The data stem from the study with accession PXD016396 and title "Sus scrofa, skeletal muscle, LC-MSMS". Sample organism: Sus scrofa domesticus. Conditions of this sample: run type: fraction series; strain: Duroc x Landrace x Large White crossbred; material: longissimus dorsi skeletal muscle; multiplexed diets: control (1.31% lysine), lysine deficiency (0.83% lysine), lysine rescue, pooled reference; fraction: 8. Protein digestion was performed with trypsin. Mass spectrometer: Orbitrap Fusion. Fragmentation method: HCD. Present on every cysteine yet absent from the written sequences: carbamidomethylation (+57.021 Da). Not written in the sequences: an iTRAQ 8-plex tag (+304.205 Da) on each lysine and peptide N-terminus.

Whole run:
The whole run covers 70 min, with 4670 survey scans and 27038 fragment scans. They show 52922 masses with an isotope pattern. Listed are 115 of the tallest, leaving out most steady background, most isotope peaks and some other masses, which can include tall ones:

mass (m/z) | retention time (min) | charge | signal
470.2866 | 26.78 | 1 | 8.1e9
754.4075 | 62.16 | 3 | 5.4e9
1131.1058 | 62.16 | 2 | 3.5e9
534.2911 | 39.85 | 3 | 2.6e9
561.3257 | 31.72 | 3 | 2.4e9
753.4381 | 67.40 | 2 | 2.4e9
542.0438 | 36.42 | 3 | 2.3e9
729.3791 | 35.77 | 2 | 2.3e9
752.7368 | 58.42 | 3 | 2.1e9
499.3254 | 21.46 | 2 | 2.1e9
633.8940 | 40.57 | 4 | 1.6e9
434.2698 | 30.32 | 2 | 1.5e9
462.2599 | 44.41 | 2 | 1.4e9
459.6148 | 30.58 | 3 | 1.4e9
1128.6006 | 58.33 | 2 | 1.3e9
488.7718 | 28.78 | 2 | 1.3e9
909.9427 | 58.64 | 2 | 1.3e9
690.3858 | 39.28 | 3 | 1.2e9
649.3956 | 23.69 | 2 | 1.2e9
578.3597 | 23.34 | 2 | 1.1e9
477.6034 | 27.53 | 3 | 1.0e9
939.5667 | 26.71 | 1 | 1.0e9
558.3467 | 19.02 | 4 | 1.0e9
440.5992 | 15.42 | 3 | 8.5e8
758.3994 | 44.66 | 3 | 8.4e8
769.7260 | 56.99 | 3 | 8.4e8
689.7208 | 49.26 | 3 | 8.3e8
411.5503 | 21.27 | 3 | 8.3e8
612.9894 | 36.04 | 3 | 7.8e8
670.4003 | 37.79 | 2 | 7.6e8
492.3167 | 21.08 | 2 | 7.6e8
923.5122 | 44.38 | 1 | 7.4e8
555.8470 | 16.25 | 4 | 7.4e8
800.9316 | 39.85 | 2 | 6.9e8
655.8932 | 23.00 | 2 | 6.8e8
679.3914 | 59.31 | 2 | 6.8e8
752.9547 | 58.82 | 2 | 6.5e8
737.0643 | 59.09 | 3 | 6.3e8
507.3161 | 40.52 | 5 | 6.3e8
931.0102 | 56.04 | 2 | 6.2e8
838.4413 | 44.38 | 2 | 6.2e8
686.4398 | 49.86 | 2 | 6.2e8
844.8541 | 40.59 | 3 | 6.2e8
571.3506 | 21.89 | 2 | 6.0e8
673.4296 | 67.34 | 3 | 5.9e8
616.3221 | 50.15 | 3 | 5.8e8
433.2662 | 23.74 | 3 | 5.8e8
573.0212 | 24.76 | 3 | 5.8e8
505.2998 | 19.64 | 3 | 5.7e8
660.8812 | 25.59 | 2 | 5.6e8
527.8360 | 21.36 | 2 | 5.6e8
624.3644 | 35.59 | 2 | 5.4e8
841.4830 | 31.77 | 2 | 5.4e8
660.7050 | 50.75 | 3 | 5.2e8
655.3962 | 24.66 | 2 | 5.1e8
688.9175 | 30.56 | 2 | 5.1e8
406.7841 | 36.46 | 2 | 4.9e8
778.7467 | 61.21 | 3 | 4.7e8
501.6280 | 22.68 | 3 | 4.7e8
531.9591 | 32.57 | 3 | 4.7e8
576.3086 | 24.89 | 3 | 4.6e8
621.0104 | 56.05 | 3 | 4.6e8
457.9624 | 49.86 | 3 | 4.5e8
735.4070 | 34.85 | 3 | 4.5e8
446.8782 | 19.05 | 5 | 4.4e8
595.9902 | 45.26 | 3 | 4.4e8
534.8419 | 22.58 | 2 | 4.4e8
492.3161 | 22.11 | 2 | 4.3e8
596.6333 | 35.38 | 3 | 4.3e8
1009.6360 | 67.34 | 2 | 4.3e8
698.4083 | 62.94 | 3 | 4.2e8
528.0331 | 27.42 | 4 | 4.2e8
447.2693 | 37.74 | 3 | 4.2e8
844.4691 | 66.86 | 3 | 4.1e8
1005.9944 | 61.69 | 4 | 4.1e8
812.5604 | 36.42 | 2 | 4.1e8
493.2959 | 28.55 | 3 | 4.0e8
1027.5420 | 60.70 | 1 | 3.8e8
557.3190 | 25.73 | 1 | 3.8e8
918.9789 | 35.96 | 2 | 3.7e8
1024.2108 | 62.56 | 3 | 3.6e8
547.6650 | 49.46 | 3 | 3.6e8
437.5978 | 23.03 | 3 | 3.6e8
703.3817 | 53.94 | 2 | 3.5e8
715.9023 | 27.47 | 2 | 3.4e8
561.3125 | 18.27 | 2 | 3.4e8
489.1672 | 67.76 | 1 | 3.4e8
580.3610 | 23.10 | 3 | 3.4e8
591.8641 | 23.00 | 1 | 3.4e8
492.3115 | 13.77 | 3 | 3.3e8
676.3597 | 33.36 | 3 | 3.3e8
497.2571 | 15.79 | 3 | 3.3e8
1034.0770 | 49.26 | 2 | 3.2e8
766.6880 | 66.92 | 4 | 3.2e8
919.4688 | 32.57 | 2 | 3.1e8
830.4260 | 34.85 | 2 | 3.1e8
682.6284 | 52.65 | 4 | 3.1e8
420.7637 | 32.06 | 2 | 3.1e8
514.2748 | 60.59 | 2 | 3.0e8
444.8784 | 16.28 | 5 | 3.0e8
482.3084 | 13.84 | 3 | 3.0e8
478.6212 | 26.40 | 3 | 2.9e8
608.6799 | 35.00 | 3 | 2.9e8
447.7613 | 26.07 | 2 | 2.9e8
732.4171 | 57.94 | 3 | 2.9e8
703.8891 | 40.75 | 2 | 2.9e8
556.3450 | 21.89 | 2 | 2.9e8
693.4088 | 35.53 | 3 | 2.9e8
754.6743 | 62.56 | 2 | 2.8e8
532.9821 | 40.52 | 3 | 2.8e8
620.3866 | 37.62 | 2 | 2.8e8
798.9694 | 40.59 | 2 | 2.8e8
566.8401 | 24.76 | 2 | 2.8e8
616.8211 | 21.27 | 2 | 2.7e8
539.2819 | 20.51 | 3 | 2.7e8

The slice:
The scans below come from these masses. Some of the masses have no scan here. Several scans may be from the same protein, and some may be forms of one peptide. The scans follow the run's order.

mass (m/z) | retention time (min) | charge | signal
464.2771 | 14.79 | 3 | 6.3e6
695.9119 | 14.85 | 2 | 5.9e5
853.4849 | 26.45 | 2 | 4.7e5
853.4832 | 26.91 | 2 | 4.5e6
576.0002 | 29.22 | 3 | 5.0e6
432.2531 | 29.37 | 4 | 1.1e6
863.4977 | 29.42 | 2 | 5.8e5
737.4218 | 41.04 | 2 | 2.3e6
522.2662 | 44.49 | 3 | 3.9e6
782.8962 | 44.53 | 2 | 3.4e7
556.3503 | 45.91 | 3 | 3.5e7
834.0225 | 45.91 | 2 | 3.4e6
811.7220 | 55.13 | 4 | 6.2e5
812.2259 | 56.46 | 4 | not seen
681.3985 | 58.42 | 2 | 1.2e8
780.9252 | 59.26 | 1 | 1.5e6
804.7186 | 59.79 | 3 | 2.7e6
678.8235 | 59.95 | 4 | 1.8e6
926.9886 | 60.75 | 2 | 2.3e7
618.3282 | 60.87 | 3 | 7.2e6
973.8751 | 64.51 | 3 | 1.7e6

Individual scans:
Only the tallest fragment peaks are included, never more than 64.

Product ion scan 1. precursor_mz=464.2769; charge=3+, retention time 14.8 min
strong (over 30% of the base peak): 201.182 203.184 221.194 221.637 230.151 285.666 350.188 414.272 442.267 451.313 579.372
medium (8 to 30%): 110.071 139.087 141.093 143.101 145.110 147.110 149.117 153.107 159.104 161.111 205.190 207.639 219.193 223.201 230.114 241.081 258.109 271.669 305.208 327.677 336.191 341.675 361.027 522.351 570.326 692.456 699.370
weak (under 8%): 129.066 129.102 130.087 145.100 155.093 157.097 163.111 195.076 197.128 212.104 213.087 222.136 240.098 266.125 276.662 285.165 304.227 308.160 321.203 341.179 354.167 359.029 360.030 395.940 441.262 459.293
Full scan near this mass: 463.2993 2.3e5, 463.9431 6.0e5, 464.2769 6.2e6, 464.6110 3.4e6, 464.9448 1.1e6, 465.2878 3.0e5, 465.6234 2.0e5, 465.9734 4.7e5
Best candidate: HQELGAK 98%
From: Glycogen debranching enzyme (A0A8D0QTU1)
Identified fragments:
Imm-H	110.07
int GA	129.07
b1++	221.64
int QE-CO	230.11
int QE-H2O	240.10
int QE	258.11
b2-H2O++	276.66
b2++	285.67
intact tag	305.21
b3-H2O++	341.18
b3-NH3++	341.68
b3++	350.19
a1	414.27
b1	442.27
y1	451.31
y2	522.35
b2	570.33
y3	579.37
y4	692.46
b3	699.37

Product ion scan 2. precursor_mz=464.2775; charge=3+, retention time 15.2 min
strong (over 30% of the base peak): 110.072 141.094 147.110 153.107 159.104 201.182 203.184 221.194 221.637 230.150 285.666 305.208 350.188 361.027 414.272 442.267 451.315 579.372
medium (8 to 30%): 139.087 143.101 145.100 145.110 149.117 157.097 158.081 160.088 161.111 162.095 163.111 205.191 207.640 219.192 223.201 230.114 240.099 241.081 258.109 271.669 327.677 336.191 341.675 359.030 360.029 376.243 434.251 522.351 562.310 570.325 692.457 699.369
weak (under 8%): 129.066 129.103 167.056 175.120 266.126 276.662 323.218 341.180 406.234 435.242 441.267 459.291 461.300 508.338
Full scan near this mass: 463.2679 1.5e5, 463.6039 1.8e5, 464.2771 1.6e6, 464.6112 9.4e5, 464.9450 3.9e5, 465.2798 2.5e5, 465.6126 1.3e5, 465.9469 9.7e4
The same precursor as scan 1 and at about the same time. The peaks in common include scan 1's b2, b2++, b3, b3++, y1, y2, y3 and y4.
Best candidate: HQELGAK 98%
From: Glycogen debranching enzyme (A0A8D0QTU1)
Identified fragments:
Imm-H	110.07
b1++	221.64
b2-H2O++	276.66
b2++	285.67
intact tag	305.21
b3-H2O++	341.18
b3-NH3++	341.68
b3++	350.19
a1	414.27
b5++	435.24
b1	442.27
y1	451.32
y2	522.35
b2	570.33
y3	579.37
y4	692.46
b3	699.37

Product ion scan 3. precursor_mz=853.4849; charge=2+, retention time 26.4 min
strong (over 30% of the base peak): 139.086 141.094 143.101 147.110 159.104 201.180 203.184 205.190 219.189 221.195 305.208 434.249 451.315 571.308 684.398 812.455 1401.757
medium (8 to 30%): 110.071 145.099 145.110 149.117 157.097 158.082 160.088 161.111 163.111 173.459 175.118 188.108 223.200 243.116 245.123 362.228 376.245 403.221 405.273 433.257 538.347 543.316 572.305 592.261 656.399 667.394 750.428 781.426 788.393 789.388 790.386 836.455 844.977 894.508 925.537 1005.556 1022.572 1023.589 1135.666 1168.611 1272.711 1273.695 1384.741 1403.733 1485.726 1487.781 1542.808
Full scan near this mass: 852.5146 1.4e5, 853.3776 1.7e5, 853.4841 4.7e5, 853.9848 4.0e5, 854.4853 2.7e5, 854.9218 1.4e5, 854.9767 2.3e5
Best candidate: EHIQLNESK 99%
From: Glycogen debranching enzyme (A0A8D0QTU1)
Identified fragments:
Imm-H	110.07
b1	434.25
y1	451.32
y2	538.35
a2	543.32
b2	571.31
a3	656.40
y3	667.39
b3	684.40
y4	781.43
b4	812.46
parent-NH3++	844.98
y5	894.51
b5	925.54
y6-NH3	1005.56
y6	1022.57
y7	1135.67
b7	1168.61
y8	1272.71

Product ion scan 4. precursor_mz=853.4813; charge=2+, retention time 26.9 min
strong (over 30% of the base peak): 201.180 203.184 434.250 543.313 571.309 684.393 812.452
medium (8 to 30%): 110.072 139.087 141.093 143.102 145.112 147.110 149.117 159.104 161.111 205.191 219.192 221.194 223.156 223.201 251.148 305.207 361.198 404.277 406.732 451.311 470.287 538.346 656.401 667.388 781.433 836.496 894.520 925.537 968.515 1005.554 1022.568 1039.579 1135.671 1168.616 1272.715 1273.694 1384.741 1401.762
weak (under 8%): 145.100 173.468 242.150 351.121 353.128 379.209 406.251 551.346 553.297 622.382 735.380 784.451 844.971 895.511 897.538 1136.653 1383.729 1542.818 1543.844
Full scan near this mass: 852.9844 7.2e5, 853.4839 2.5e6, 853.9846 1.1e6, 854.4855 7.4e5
The same precursor as scan 3 and at about the same time. Recurring here: scan 3's y1, y2, y3, y4, y5, y6, y7 and y8.
Best candidate: EHIQLNESK 99%
From: Glycogen debranching enzyme (A0A8D0QTU1)
Identified fragments:
Imm-H	110.07
int IQ	242.15
int HI	251.15
int HIQ	379.21
a1	406.25
b4++	406.73
b1	434.25
y1	451.31
y2	538.35
a2	543.31
b2-H2O	553.30
b2	571.31
a3	656.40
y3	667.39
b3	684.39
y4	781.43
a4	784.45
b4	812.45
parent-NH3++	844.97
y5	894.52
a5	897.54
b5	925.54
y6-NH3	1005.55
y6	1022.57
b6	1039.58
y7	1135.67
b7	1168.62
y8	1272.72

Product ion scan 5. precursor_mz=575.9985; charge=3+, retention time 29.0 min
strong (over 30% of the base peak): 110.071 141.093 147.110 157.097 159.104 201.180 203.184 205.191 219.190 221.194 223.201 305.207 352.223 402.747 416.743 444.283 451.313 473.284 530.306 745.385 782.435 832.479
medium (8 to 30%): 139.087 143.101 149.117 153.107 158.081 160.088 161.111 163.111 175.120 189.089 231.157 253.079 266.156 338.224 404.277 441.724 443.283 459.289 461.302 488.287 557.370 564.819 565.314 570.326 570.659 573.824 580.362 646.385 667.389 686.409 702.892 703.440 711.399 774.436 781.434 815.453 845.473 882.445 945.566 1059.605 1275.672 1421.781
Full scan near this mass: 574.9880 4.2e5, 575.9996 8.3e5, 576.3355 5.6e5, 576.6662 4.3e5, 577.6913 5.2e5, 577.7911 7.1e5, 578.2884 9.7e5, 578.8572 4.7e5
Best candidate: RIEELNSEK 99%
From: Glycogen debranching enzyme (A0A8D0QTU1)
Identified fragments:
b1++	231.16
b3++	352.22
b4++	416.74
y1	451.31
b5++	473.28
b6++	530.31
b2-NH3	557.37
b7-H2O++	564.82
b7-NH3++	565.31
parent-NH3+++	570.33
parent-NH3+++ iso1	570.66
b7++	573.82
y2	580.36
y3	667.39
b3-NH3	686.41
b3	703.44
y4	781.43
b4-NH3	815.45
b4	832.48
b5	945.57
b6	1059.61
b8	1275.67

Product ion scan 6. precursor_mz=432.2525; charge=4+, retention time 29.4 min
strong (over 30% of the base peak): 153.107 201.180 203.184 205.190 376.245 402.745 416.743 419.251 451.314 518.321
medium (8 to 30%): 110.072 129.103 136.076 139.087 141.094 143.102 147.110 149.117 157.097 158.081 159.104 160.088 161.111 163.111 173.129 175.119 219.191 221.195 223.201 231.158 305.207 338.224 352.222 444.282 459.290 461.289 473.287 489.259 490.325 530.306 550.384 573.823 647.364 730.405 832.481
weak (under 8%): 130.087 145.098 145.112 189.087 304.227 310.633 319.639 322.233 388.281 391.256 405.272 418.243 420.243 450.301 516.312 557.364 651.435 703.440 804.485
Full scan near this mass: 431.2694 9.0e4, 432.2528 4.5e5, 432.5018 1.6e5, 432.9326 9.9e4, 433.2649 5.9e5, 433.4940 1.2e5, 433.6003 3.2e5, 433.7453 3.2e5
Same neutral mass as scan 5, at another charge and at about the same time. Shared peaks include that scan's b3, b3++, b4, b4++, b5++, b6++, b7++ and y1.
Best candidate: RIEELNSEK 99%
From: Glycogen debranching enzyme (A0A8D0QTU1)
Identified fragments:
b1++	231.16
b3++	352.22
b4++	416.74
y1	451.31
b5++	473.29
b6++	530.31
b2-NH3	557.36
b7++	573.82
b3	703.44
a4	804.49
b4	832.48

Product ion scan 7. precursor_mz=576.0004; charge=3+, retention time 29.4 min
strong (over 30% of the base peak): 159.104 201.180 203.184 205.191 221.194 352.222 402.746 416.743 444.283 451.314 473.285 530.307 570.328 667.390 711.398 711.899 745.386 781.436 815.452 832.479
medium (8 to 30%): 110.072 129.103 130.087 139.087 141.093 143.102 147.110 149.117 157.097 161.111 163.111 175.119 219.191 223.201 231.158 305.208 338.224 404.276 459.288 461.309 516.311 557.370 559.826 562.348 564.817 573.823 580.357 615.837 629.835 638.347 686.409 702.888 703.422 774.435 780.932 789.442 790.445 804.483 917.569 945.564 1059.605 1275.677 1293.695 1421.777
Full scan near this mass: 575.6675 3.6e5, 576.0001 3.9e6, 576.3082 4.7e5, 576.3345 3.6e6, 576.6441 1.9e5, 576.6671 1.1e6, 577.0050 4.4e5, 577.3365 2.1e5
The same neutral mass as scan 6, in a different charge state and at about the same time. Shared peaks include that scan's b1++, b3++, b4, b4++, b5++, b6++, b7++ and y1.
Best candidate: RIEELNSEK 99%
From: Glycogen debranching enzyme (A0A8D0QTU1)
Identified fragments:
b1++	231.16
b3++	352.22
b4++	416.74
y1	451.31
b1	461.31
b5++	473.29
b6++	530.31
b2-NH3	557.37
y2-H2O	562.35
b7-H2O++	564.82
parent-NH3+++	570.33
b7++	573.82
y2	580.36
b8-NH3++	629.84
b8++	638.35
y3	667.39
b3-NH3	686.41
y4	781.44
a4	804.48
b4-NH3	815.45
b4	832.48
a5	917.57
b5	945.56
b6	1059.61
b8	1275.68

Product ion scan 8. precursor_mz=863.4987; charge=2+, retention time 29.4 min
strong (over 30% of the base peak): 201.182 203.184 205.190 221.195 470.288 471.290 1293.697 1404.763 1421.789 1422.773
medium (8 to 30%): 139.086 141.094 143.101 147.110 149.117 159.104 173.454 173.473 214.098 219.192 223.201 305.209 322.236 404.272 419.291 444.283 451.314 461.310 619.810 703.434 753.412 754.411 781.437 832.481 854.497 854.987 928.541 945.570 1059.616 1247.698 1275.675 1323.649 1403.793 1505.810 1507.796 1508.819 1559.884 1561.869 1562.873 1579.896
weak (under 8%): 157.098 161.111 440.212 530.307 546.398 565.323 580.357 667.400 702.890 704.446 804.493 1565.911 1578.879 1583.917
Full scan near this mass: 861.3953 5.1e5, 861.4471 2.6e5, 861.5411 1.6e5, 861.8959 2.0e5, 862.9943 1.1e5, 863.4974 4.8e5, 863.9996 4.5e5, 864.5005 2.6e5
The same neutral mass as scan 6, in a different charge state and at about the same time. The peaks in common include scan 6's b3, b4, b6++ and y1.
Best candidate: RIEELNSEK 99%
From: Glycogen debranching enzyme (A0A8D0QTU1)
Identified fragments:
intact tag	305.21
y1	451.31
b1	461.31
b6++	530.31
a2	546.40
y2	580.36
y3	667.40
b3	703.43
y4	781.44
b4	832.48
parent-H2O++	854.50
parent-NH3++	854.99
b5-NH3	928.54
b5	945.57
b6	1059.62
y8-H2O	1247.70
b8	1275.68

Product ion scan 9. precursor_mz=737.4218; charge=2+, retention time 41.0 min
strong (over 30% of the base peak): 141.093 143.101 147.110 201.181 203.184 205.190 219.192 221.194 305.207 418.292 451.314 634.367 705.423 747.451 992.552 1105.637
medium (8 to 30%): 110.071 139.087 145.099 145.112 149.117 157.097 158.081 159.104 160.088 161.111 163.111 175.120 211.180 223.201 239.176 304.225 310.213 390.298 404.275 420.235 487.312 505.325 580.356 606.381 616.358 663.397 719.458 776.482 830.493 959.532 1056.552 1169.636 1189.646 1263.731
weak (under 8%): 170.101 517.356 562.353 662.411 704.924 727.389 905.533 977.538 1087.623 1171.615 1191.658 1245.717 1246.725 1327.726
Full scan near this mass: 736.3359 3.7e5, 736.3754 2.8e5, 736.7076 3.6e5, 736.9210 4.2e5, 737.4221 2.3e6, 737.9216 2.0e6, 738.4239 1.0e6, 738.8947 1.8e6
Best candidate: LSEIM(+15.99)EK 99%
From: Adenylate kinase isoenzyme 1 (AK1, P00571)
Identified fragments:
a1	390.30
b1	418.29
y1	451.31
b2-H2O	487.31
b2	505.33
y2-H2O	562.35
y2	580.36
b3-H2O	616.36
b3	634.37
y3-CH4SO	663.40
parent-CH4SO++	705.42
a4	719.46
y3	727.39
b4	747.45
b6-CH4SO	959.53
y6-CH4SO	992.55
y6	1056.55

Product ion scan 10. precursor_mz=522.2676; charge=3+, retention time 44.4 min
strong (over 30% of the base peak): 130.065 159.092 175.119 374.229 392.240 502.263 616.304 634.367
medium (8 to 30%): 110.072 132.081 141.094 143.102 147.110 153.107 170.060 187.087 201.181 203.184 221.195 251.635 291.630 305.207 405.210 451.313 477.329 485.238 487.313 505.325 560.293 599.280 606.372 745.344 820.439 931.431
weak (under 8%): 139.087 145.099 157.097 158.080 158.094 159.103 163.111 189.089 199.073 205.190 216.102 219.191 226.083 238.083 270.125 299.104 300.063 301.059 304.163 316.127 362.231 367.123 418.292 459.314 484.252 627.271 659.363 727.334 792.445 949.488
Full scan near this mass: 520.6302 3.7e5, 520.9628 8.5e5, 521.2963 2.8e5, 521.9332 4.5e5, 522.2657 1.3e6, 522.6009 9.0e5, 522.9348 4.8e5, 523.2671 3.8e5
Best candidate: SLEWENPTER 99%
From: Glycogen debranching enzyme (A0A8D0QTU1)
Identified fragments:
y1-NH3	158.09
Imm-W	159.09
y1	175.12
y4++	251.64
y2	304.16
int EW	316.13
b1	392.24
y3	405.21
a2	477.33
y4-H2O	484.25
y4-NH3	485.24
b2-H2O	487.31
y4	502.26
b2	505.33
y5-NH3	599.28
a3	606.37
y5	616.30
b3	634.37
y6-H2O	727.33
y6	745.34
b4	820.44
y7	931.43
b5	949.49

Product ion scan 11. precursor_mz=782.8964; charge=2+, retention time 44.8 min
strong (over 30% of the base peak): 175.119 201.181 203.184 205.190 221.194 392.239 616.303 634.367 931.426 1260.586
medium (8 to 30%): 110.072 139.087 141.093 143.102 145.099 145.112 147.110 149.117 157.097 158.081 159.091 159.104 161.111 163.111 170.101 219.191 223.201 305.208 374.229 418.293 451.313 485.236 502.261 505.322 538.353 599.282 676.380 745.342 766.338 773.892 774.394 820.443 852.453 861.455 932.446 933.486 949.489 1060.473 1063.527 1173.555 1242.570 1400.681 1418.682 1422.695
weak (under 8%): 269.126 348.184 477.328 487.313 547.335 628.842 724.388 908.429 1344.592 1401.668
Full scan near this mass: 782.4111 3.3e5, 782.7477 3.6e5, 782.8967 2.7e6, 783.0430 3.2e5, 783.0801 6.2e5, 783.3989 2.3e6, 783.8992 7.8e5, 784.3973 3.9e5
The same neutral mass as scan 10, at another charge and at about the same time. Shared peaks include that scan's b3, b4, b5, y1, y4, y5, y6 and y7.
Best candidate: SLEWENPTER 99%
From: Glycogen debranching enzyme (A0A8D0QTU1)
Identified fragments:
Imm-W	159.09
y1	175.12
b1	392.24
a2	477.33
y4-NH3	485.24
b2-H2O	487.31
y4	502.26
b2	505.32
y5-NH3	599.28
y5	616.30
b3	634.37
y6	745.34
parent-H2O++	773.89
parent-NH3++	774.39
b4	820.44
y7	931.43
b5	949.49
y8	1060.47
b6	1063.53
y9	1173.56

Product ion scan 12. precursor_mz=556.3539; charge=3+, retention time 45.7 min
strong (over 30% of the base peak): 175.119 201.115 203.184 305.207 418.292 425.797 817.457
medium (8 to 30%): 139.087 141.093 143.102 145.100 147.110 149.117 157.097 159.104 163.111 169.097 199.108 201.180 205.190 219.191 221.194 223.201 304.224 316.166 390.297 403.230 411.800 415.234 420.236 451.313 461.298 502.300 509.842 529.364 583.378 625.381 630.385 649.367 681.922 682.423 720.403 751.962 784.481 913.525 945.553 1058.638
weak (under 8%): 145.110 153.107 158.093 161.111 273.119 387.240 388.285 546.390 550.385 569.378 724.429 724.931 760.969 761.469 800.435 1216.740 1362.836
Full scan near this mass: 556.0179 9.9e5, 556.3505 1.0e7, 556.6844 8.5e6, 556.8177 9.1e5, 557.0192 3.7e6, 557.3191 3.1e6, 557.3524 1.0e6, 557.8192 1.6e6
Best candidate: LKPAFVLDR 99%
From: Glycogen debranching enzyme (A0A8D0QTU1)
Identified fragments:
y1-NH3	158.09
y1	175.12
y2-NH3	273.12
int PAF	316.17
a1	390.30
y3	403.23
int PAFV	415.23
b1	418.29
b2++	425.80
y4	502.30
b4++	509.84
b5++	583.38
y8++	625.38
y5	649.37
y6	720.40
y7-NH3	800.44
y7	817.46

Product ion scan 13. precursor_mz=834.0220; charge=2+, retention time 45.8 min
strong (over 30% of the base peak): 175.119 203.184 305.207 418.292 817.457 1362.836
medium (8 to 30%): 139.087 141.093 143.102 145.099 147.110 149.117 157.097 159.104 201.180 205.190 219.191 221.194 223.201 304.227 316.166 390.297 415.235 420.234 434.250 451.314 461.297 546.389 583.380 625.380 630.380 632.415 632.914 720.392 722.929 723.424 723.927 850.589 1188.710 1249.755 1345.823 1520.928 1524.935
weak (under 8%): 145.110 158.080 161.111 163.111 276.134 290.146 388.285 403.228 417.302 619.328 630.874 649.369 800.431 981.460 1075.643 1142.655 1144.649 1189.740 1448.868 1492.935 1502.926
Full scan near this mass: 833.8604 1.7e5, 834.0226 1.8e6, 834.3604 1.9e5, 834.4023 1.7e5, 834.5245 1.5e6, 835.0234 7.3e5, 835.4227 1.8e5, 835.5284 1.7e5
The same neutral mass as scan 12, at another charge and at about the same time. Recurring here: that scan's b1, b5++, y1, y3, y5, y6, y7 and y8++.
Best candidate: LKPAFVLDR 99%
From: Glycogen debranching enzyme (A0A8D0QTU1)
Identified fragments:
y1	175.12
y2	290.15
int PAF	316.17
a1	390.30
y3	403.23
int PAFV	415.24
b1	418.29
b5++	583.38
y8++	625.38
b6++	632.91
y5	649.37
y6	720.39
y7-NH3	800.43
y7	817.46
b2	850.59
y8	1249.76
b8	1492.94

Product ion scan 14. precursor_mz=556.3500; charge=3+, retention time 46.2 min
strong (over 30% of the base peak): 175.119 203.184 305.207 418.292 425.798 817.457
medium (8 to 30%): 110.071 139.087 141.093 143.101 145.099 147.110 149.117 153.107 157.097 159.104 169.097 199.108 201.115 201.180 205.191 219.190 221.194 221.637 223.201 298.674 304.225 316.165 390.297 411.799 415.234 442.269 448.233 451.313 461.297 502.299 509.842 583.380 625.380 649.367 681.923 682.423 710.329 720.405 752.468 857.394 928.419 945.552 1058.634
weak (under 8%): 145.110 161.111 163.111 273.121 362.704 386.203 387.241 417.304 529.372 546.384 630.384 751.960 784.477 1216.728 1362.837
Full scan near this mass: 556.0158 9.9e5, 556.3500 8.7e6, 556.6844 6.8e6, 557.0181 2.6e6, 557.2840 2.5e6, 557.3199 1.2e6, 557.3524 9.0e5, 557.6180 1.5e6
Same neutral mass as scan 13, at another charge and at about the same time. Recurring here: scan 13's b1, b5++, y1, y5, y6, y7 and y8++.
Best candidate: LKPAFVLDR 99%
From: Glycogen debranching enzyme (A0A8D0QTU1)
Identified fragments:
y1	175.12
y2-NH3	273.12
int PAF	316.17
y3-NH3	386.20
a1	390.30
int PAFV	415.23
b1	418.29
b2++	425.80
y4	502.30
b4++	509.84
b5++	583.38
y8++	625.38
y5	649.37
y6	720.41
y7	817.46

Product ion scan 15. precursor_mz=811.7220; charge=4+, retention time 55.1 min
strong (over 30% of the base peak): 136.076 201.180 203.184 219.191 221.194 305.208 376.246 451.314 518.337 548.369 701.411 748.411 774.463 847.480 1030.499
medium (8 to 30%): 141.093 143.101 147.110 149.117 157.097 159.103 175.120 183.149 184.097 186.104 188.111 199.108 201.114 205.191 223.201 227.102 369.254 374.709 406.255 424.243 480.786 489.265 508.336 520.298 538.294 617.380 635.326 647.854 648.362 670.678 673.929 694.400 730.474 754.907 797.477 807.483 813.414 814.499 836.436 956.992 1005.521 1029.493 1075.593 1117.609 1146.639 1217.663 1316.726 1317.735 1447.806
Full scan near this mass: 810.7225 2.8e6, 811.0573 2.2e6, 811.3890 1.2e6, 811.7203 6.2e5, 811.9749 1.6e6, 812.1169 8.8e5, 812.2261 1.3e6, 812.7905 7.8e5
Best candidate: KIGQPTLLLYVDAGPETMTKR 90%
From: Adenylate kinase isoenzyme 1 (AK1, P00571)
Identified fragments:
Imm-Y	136.08
y1	175.12
b1++	369.25
b4++	518.34
y9++	647.85
y9++ iso1	648.36
b7++	673.93
b8++	730.47
y11++	754.91
parent-NH3++++	807.48
y12++	836.44

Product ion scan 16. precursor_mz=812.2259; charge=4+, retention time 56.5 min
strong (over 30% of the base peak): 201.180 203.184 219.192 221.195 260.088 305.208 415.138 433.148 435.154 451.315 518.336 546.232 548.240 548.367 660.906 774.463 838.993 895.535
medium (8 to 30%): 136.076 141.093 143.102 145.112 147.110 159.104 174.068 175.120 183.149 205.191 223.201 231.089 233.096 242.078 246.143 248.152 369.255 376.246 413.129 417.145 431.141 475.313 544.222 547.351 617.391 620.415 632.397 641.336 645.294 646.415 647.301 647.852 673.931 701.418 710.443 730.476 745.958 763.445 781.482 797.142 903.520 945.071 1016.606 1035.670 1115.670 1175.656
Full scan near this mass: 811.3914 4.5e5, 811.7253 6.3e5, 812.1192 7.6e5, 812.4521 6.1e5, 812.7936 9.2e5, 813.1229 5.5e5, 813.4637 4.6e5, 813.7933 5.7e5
Best candidate: KIGQPTLLLYVDAGPETMTKR at M+2 75%
From: Adenylate kinase isoenzyme 1 (AK1, P00571), if the peptide is right
Identified fragments:
Imm-Y	136.08
y1	175.12
intact tag	305.21
b1++	369.26
b4++	518.34
b6++	617.39
y9++	647.85
b7++	673.93
b8++	730.48
b4	1035.67

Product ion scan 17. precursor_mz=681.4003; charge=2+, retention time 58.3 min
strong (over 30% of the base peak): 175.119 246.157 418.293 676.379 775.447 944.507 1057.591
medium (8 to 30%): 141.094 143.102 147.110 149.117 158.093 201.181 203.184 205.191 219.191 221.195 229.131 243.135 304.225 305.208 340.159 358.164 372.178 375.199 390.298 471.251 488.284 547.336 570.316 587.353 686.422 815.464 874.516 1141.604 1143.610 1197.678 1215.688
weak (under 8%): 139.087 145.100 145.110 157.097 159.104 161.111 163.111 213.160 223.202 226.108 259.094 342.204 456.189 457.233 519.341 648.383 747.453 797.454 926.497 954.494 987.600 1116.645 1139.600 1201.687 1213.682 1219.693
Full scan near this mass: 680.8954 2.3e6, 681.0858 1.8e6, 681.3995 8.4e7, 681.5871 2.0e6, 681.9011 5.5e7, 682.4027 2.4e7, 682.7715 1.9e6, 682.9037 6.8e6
Best candidate: IEEVVLEAR 99%
From: Glycogen debranching enzyme (A0A8D0QTU1)
Identified fragments:
y1-NH3	158.09
y1	175.12
int VL	213.16
y2-NH3	229.13
int LE	243.14
y2	246.16
int EE	259.09
int VLE	342.20
int EEV	358.16
y3	375.20
int EEVV	457.23
y4	488.28
a2	519.34
b2	547.34
y5	587.35
a3	648.38
b3	676.38
y6	686.42
a4	747.45
b4	775.45
y7-H2O	797.45
y7	815.46
b5	874.52
y8-H2O	926.50
y8	944.51
b6	987.60
b7	1116.65

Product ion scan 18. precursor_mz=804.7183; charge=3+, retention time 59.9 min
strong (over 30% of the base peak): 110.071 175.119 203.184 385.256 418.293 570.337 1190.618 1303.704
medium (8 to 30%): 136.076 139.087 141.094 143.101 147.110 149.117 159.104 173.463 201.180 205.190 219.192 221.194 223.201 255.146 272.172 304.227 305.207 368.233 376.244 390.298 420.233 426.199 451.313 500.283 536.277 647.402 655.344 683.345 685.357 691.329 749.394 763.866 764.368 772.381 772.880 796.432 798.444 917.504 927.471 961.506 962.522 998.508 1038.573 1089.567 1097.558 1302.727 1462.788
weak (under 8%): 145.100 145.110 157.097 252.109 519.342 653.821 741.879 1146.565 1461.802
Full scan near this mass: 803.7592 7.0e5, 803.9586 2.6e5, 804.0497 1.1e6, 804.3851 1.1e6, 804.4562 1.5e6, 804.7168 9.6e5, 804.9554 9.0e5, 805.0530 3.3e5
Best candidate: ACFLMAHNGWVM(+15.99)GDDPLR at M+2 90% / ACFLMAHNGW(+15.99)VMGDDPLR at M+2 5%
From: Glycogen debranching enzyme (A0A8D0QTU1)
Identified fragments (first sequence):
Imm-H	110.07
y1	175.12
y3-NH3	368.23
b1	376.24
y3	385.26
y4	500.28
b2	536.28
b9++	653.82
a3	655.34
b3	683.35
b4	796.43
b5	927.47
b6	998.51

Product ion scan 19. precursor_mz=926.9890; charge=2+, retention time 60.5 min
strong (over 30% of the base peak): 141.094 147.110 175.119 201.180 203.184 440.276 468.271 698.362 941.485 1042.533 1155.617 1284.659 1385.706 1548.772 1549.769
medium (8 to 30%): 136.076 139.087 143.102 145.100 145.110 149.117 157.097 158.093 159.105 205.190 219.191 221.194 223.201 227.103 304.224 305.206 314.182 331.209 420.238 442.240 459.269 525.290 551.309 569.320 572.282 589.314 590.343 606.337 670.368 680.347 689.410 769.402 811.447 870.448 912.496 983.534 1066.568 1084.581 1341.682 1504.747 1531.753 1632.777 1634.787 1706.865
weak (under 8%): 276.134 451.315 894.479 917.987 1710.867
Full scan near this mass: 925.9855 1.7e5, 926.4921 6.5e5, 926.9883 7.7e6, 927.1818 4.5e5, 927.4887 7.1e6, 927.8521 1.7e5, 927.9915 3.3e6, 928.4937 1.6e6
Best candidate: YTEITATYFQGVR 99%
From: Glycogen debranching enzyme (A0A8D0QTU1)
Identified fragments:
Imm-Y	136.08
int GV	157.10
y1-NH3	158.09
y1	175.12
int FQ	276.13
y3-NH3	314.18
y3	331.21
a1	440.28
y4-NH3	442.24
y4	459.27
b1	468.27
b2-H2O	551.31
b2	569.32
y5-NH3	589.31
y5	606.34
a3	670.37
b3	698.36
y6	769.40
b4	811.45
y7	870.45
b5-H2O	894.48
b5	912.50
parent-H2O++	917.99
y8	941.49
b6	983.53
y9	1042.53
b7-H2O	1066.57
b7	1084.58
y10	1155.62
y11	1284.66
y12	1385.71

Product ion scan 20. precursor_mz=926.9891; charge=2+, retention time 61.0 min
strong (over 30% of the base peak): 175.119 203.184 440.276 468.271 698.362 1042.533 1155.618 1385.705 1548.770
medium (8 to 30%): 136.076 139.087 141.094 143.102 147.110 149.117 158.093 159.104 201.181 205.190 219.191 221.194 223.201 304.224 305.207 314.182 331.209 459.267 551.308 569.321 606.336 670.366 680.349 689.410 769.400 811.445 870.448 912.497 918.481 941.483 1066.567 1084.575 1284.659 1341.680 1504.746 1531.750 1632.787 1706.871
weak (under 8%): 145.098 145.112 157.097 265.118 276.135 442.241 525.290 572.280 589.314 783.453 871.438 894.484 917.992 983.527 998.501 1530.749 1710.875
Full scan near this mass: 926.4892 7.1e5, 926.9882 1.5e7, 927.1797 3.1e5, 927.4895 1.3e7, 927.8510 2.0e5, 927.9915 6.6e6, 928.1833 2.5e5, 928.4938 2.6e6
The same precursor as scan 19 and at about the same time. The peaks in common include that scan's y5, y6, y7, y8, y9, y10, y11 and y12.
Best candidate: YTEITATYFQGVR 99%
From: Glycogen debranching enzyme (A0A8D0QTU1)
Identified fragments:
Imm-Y	136.08
int GV	157.10
y1-NH3	158.09
y1	175.12
int TY	265.12
int FQ	276.14
y3-NH3	314.18
y3	331.21
a1	440.28
y4-NH3	442.24
y4	459.27
b1	468.27
b2-H2O	551.31
b2	569.32
y5-NH3	589.31
y5	606.34
a3	670.37
b3-H2O	680.35
b3	698.36
y6	769.40
a4	783.45
b4	811.45
y7	870.45
b5-H2O	894.48
b5	912.50
parent-H2O++	917.99
parent-NH3++	918.48
y8	941.48
b6	983.53
y9	1042.53
b7-H2O	1066.57
b7	1084.58
y10	1155.62
y11	1284.66
y12	1385.71
b10-H2O	1504.75

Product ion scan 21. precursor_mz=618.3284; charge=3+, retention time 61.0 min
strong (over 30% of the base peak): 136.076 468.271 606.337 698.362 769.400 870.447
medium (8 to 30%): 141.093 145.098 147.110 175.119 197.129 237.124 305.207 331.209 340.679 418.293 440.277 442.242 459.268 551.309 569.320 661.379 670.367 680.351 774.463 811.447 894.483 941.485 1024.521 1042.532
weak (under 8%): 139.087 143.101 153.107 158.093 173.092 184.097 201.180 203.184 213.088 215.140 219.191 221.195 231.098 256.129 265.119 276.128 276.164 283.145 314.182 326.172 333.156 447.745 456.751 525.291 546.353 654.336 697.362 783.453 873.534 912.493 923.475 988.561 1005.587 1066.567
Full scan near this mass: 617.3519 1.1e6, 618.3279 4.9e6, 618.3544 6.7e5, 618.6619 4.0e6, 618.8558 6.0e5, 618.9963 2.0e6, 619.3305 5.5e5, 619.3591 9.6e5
The same neutral mass as scan 19, at another charge and at about the same time. The peaks in common include scan 19's y1, y3, y4, y5, y6, y7, y8 and y9.
Best candidate: YTEITATYFQGVR 99%
From: Glycogen debranching enzyme (A0A8D0QTU1)
Identified fragments:
Imm-Y	136.08
int TA-CO	145.10
y1-NH3	158.09
int TA	173.09
y1	175.12
int IT-H2O	197.13
int TE-H2O	213.09
int IT	215.14
int TE	231.10
int TY-CO	237.12
int TY	265.12
y3-NH3	314.18
y3	331.21
int FQG	333.16
a1	440.28
y4-NH3	442.24
y4	459.27
b1	468.27
b2-H2O	551.31
b2	569.32
y5	606.34
a3	670.37
b3-H2O	680.35
b3	698.36
y6	769.40
a4	783.45
b4	811.45
y7	870.45
b5-H2O	894.48
b5	912.49
y8-H2O	923.48
y8	941.49
y9-H2O	1024.52
y9	1042.53
b7-H2O	1066.57

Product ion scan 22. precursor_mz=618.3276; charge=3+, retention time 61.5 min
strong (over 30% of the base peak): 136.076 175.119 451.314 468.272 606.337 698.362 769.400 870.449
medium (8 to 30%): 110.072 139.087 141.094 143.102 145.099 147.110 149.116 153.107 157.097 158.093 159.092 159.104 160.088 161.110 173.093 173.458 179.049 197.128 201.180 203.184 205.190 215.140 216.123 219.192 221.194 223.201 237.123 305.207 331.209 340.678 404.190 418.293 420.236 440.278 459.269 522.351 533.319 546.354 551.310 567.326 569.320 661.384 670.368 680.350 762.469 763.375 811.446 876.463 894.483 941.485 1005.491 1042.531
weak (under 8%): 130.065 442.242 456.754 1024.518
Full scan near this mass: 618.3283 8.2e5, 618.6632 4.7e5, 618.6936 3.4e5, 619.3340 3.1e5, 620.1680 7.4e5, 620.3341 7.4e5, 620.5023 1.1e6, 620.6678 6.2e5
The same precursor as scan 21. Recurring here: that scan's y1, y3, y4, y5, y6, y7, y8 and y9.
Best candidate: YTEITATYFQGVR 99%
From: Glycogen debranching enzyme (A0A8D0QTU1)
Identified fragments:
Imm-Y	136.08
int TA-CO	145.10
int GV	157.10
y1-NH3	158.09
int TA	173.09
y1	175.12
int IT-H2O	197.13
int IT	215.14
y3	331.21
a1	440.28
y4-NH3	442.24
y4	459.27
b1	468.27
b2-H2O	551.31
b2	569.32
y5	606.34
a3	670.37
b3-H2O	680.35
b3	698.36
y6	769.40
b4	811.45
y7	870.45
b5-H2O	894.48
y8	941.49
y9-H2O	1024.52
y9	1042.53

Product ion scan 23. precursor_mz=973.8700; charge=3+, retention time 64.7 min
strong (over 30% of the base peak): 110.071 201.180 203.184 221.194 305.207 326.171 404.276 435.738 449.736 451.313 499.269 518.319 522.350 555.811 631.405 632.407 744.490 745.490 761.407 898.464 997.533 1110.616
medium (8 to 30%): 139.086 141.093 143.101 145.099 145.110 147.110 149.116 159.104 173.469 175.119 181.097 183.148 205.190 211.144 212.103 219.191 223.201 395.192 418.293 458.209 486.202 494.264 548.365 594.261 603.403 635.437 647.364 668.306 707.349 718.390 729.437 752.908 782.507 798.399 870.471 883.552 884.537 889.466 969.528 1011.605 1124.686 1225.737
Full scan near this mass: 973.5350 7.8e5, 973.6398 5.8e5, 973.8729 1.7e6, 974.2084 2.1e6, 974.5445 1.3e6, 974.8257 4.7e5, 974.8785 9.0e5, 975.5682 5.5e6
Best candidate: VGADNHVLPLDCVTLQTFLAK 99%
From: Glycogen debranching enzyme (A0A8D0QTU1)
Identified fragments:
Imm-H	110.07
int LP-CO	183.15
int LP	211.14
int PLD	326.17
b1	404.28
b6++	449.74
y1	451.31
int PLDC	486.20
b7++	499.27
y2	522.35
b8++	555.81
y3	635.44
b4	647.36
b11++	718.39
b5	761.41
y4	782.51
b12++	798.40
a6	870.47
y5	883.55
b14-H2O++	889.47
b6	898.46
b7	997.53
y6	1011.61
b8	1110.62
y7	1124.69
y8	1225.74

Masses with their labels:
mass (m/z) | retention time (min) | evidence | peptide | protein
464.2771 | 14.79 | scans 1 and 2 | HQELGAK | Glycogen debranching enzyme (A0A8D0QTU1)
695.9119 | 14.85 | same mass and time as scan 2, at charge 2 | HQELGAK | Glycogen debranching enzyme (A0A8D0QTU1)
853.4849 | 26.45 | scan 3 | EHIQLNESK | Glycogen debranching enzyme (A0A8D0QTU1)
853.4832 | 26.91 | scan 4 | EHIQLNESK | Glycogen debranching enzyme (A0A8D0QTU1)
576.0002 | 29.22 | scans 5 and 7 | RIEELNSEK | Glycogen debranching enzyme (A0A8D0QTU1)
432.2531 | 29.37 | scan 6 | RIEELNSEK | Glycogen debranching enzyme (A0A8D0QTU1)
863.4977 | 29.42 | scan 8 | RIEELNSEK | Glycogen debranching enzyme (A0A8D0QTU1)
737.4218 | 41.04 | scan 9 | LSEIM(+15.99)EK | AK1
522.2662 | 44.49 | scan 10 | SLEWENPTER | Glycogen debranching enzyme (A0A8D0QTU1)
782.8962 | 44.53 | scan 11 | SLEWENPTER | Glycogen debranching enzyme (A0A8D0QTU1)
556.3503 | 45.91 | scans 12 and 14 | LKPAFVLDR | Glycogen debranching enzyme (A0A8D0QTU1)
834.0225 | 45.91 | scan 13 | LKPAFVLDR | Glycogen debranching enzyme (A0A8D0QTU1)
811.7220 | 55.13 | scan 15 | KIGQPTLLLYVDAGPETMTKR | AK1
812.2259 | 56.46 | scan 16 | KIGQPTLLLYVDAGPETMTKR at M+2 (uncertain) | AK1, if the peptide is right
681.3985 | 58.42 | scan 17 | IEEVVLEAR | Glycogen debranching enzyme (A0A8D0QTU1)
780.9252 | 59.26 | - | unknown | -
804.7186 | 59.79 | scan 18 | ACFLMAHNGWVM(+15.99)GDDPLR at M+2 (site uncertain) | Glycogen debranching enzyme (A0A8D0QTU1)
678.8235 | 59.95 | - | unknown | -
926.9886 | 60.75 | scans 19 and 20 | YTEITATYFQGVR | Glycogen debranching enzyme (A0A8D0QTU1)
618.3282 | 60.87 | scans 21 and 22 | YTEITATYFQGVR | Glycogen debranching enzyme (A0A8D0QTU1)
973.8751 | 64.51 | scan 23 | VGADNHVLPLDCVTLQTFLAK | Glycogen debranching enzyme (A0A8D0QTU1)

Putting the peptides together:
- Scans 1, 2, 3, 4, 5, 6, 7, 8, 10, 11, 12, 13, 14, 17, 18, 19, 20, 21, 22 and 23: 9 peptides of Glycogen debranching enzyme (A0A8D0QTU1). These scans cover residues 64-73, 115-135, 244-252, 377-385, 452-469, 512-524, 709-715, 772-780 and 808-816 of its 1540 residues.
- Scans 9 and 15: 2 peptides of Adenylate kinase isoenzyme 1 (AK1, P00571). These scans cover residues 57-63 and 108-128 of its 194 residues. Scan 16 may belong here too.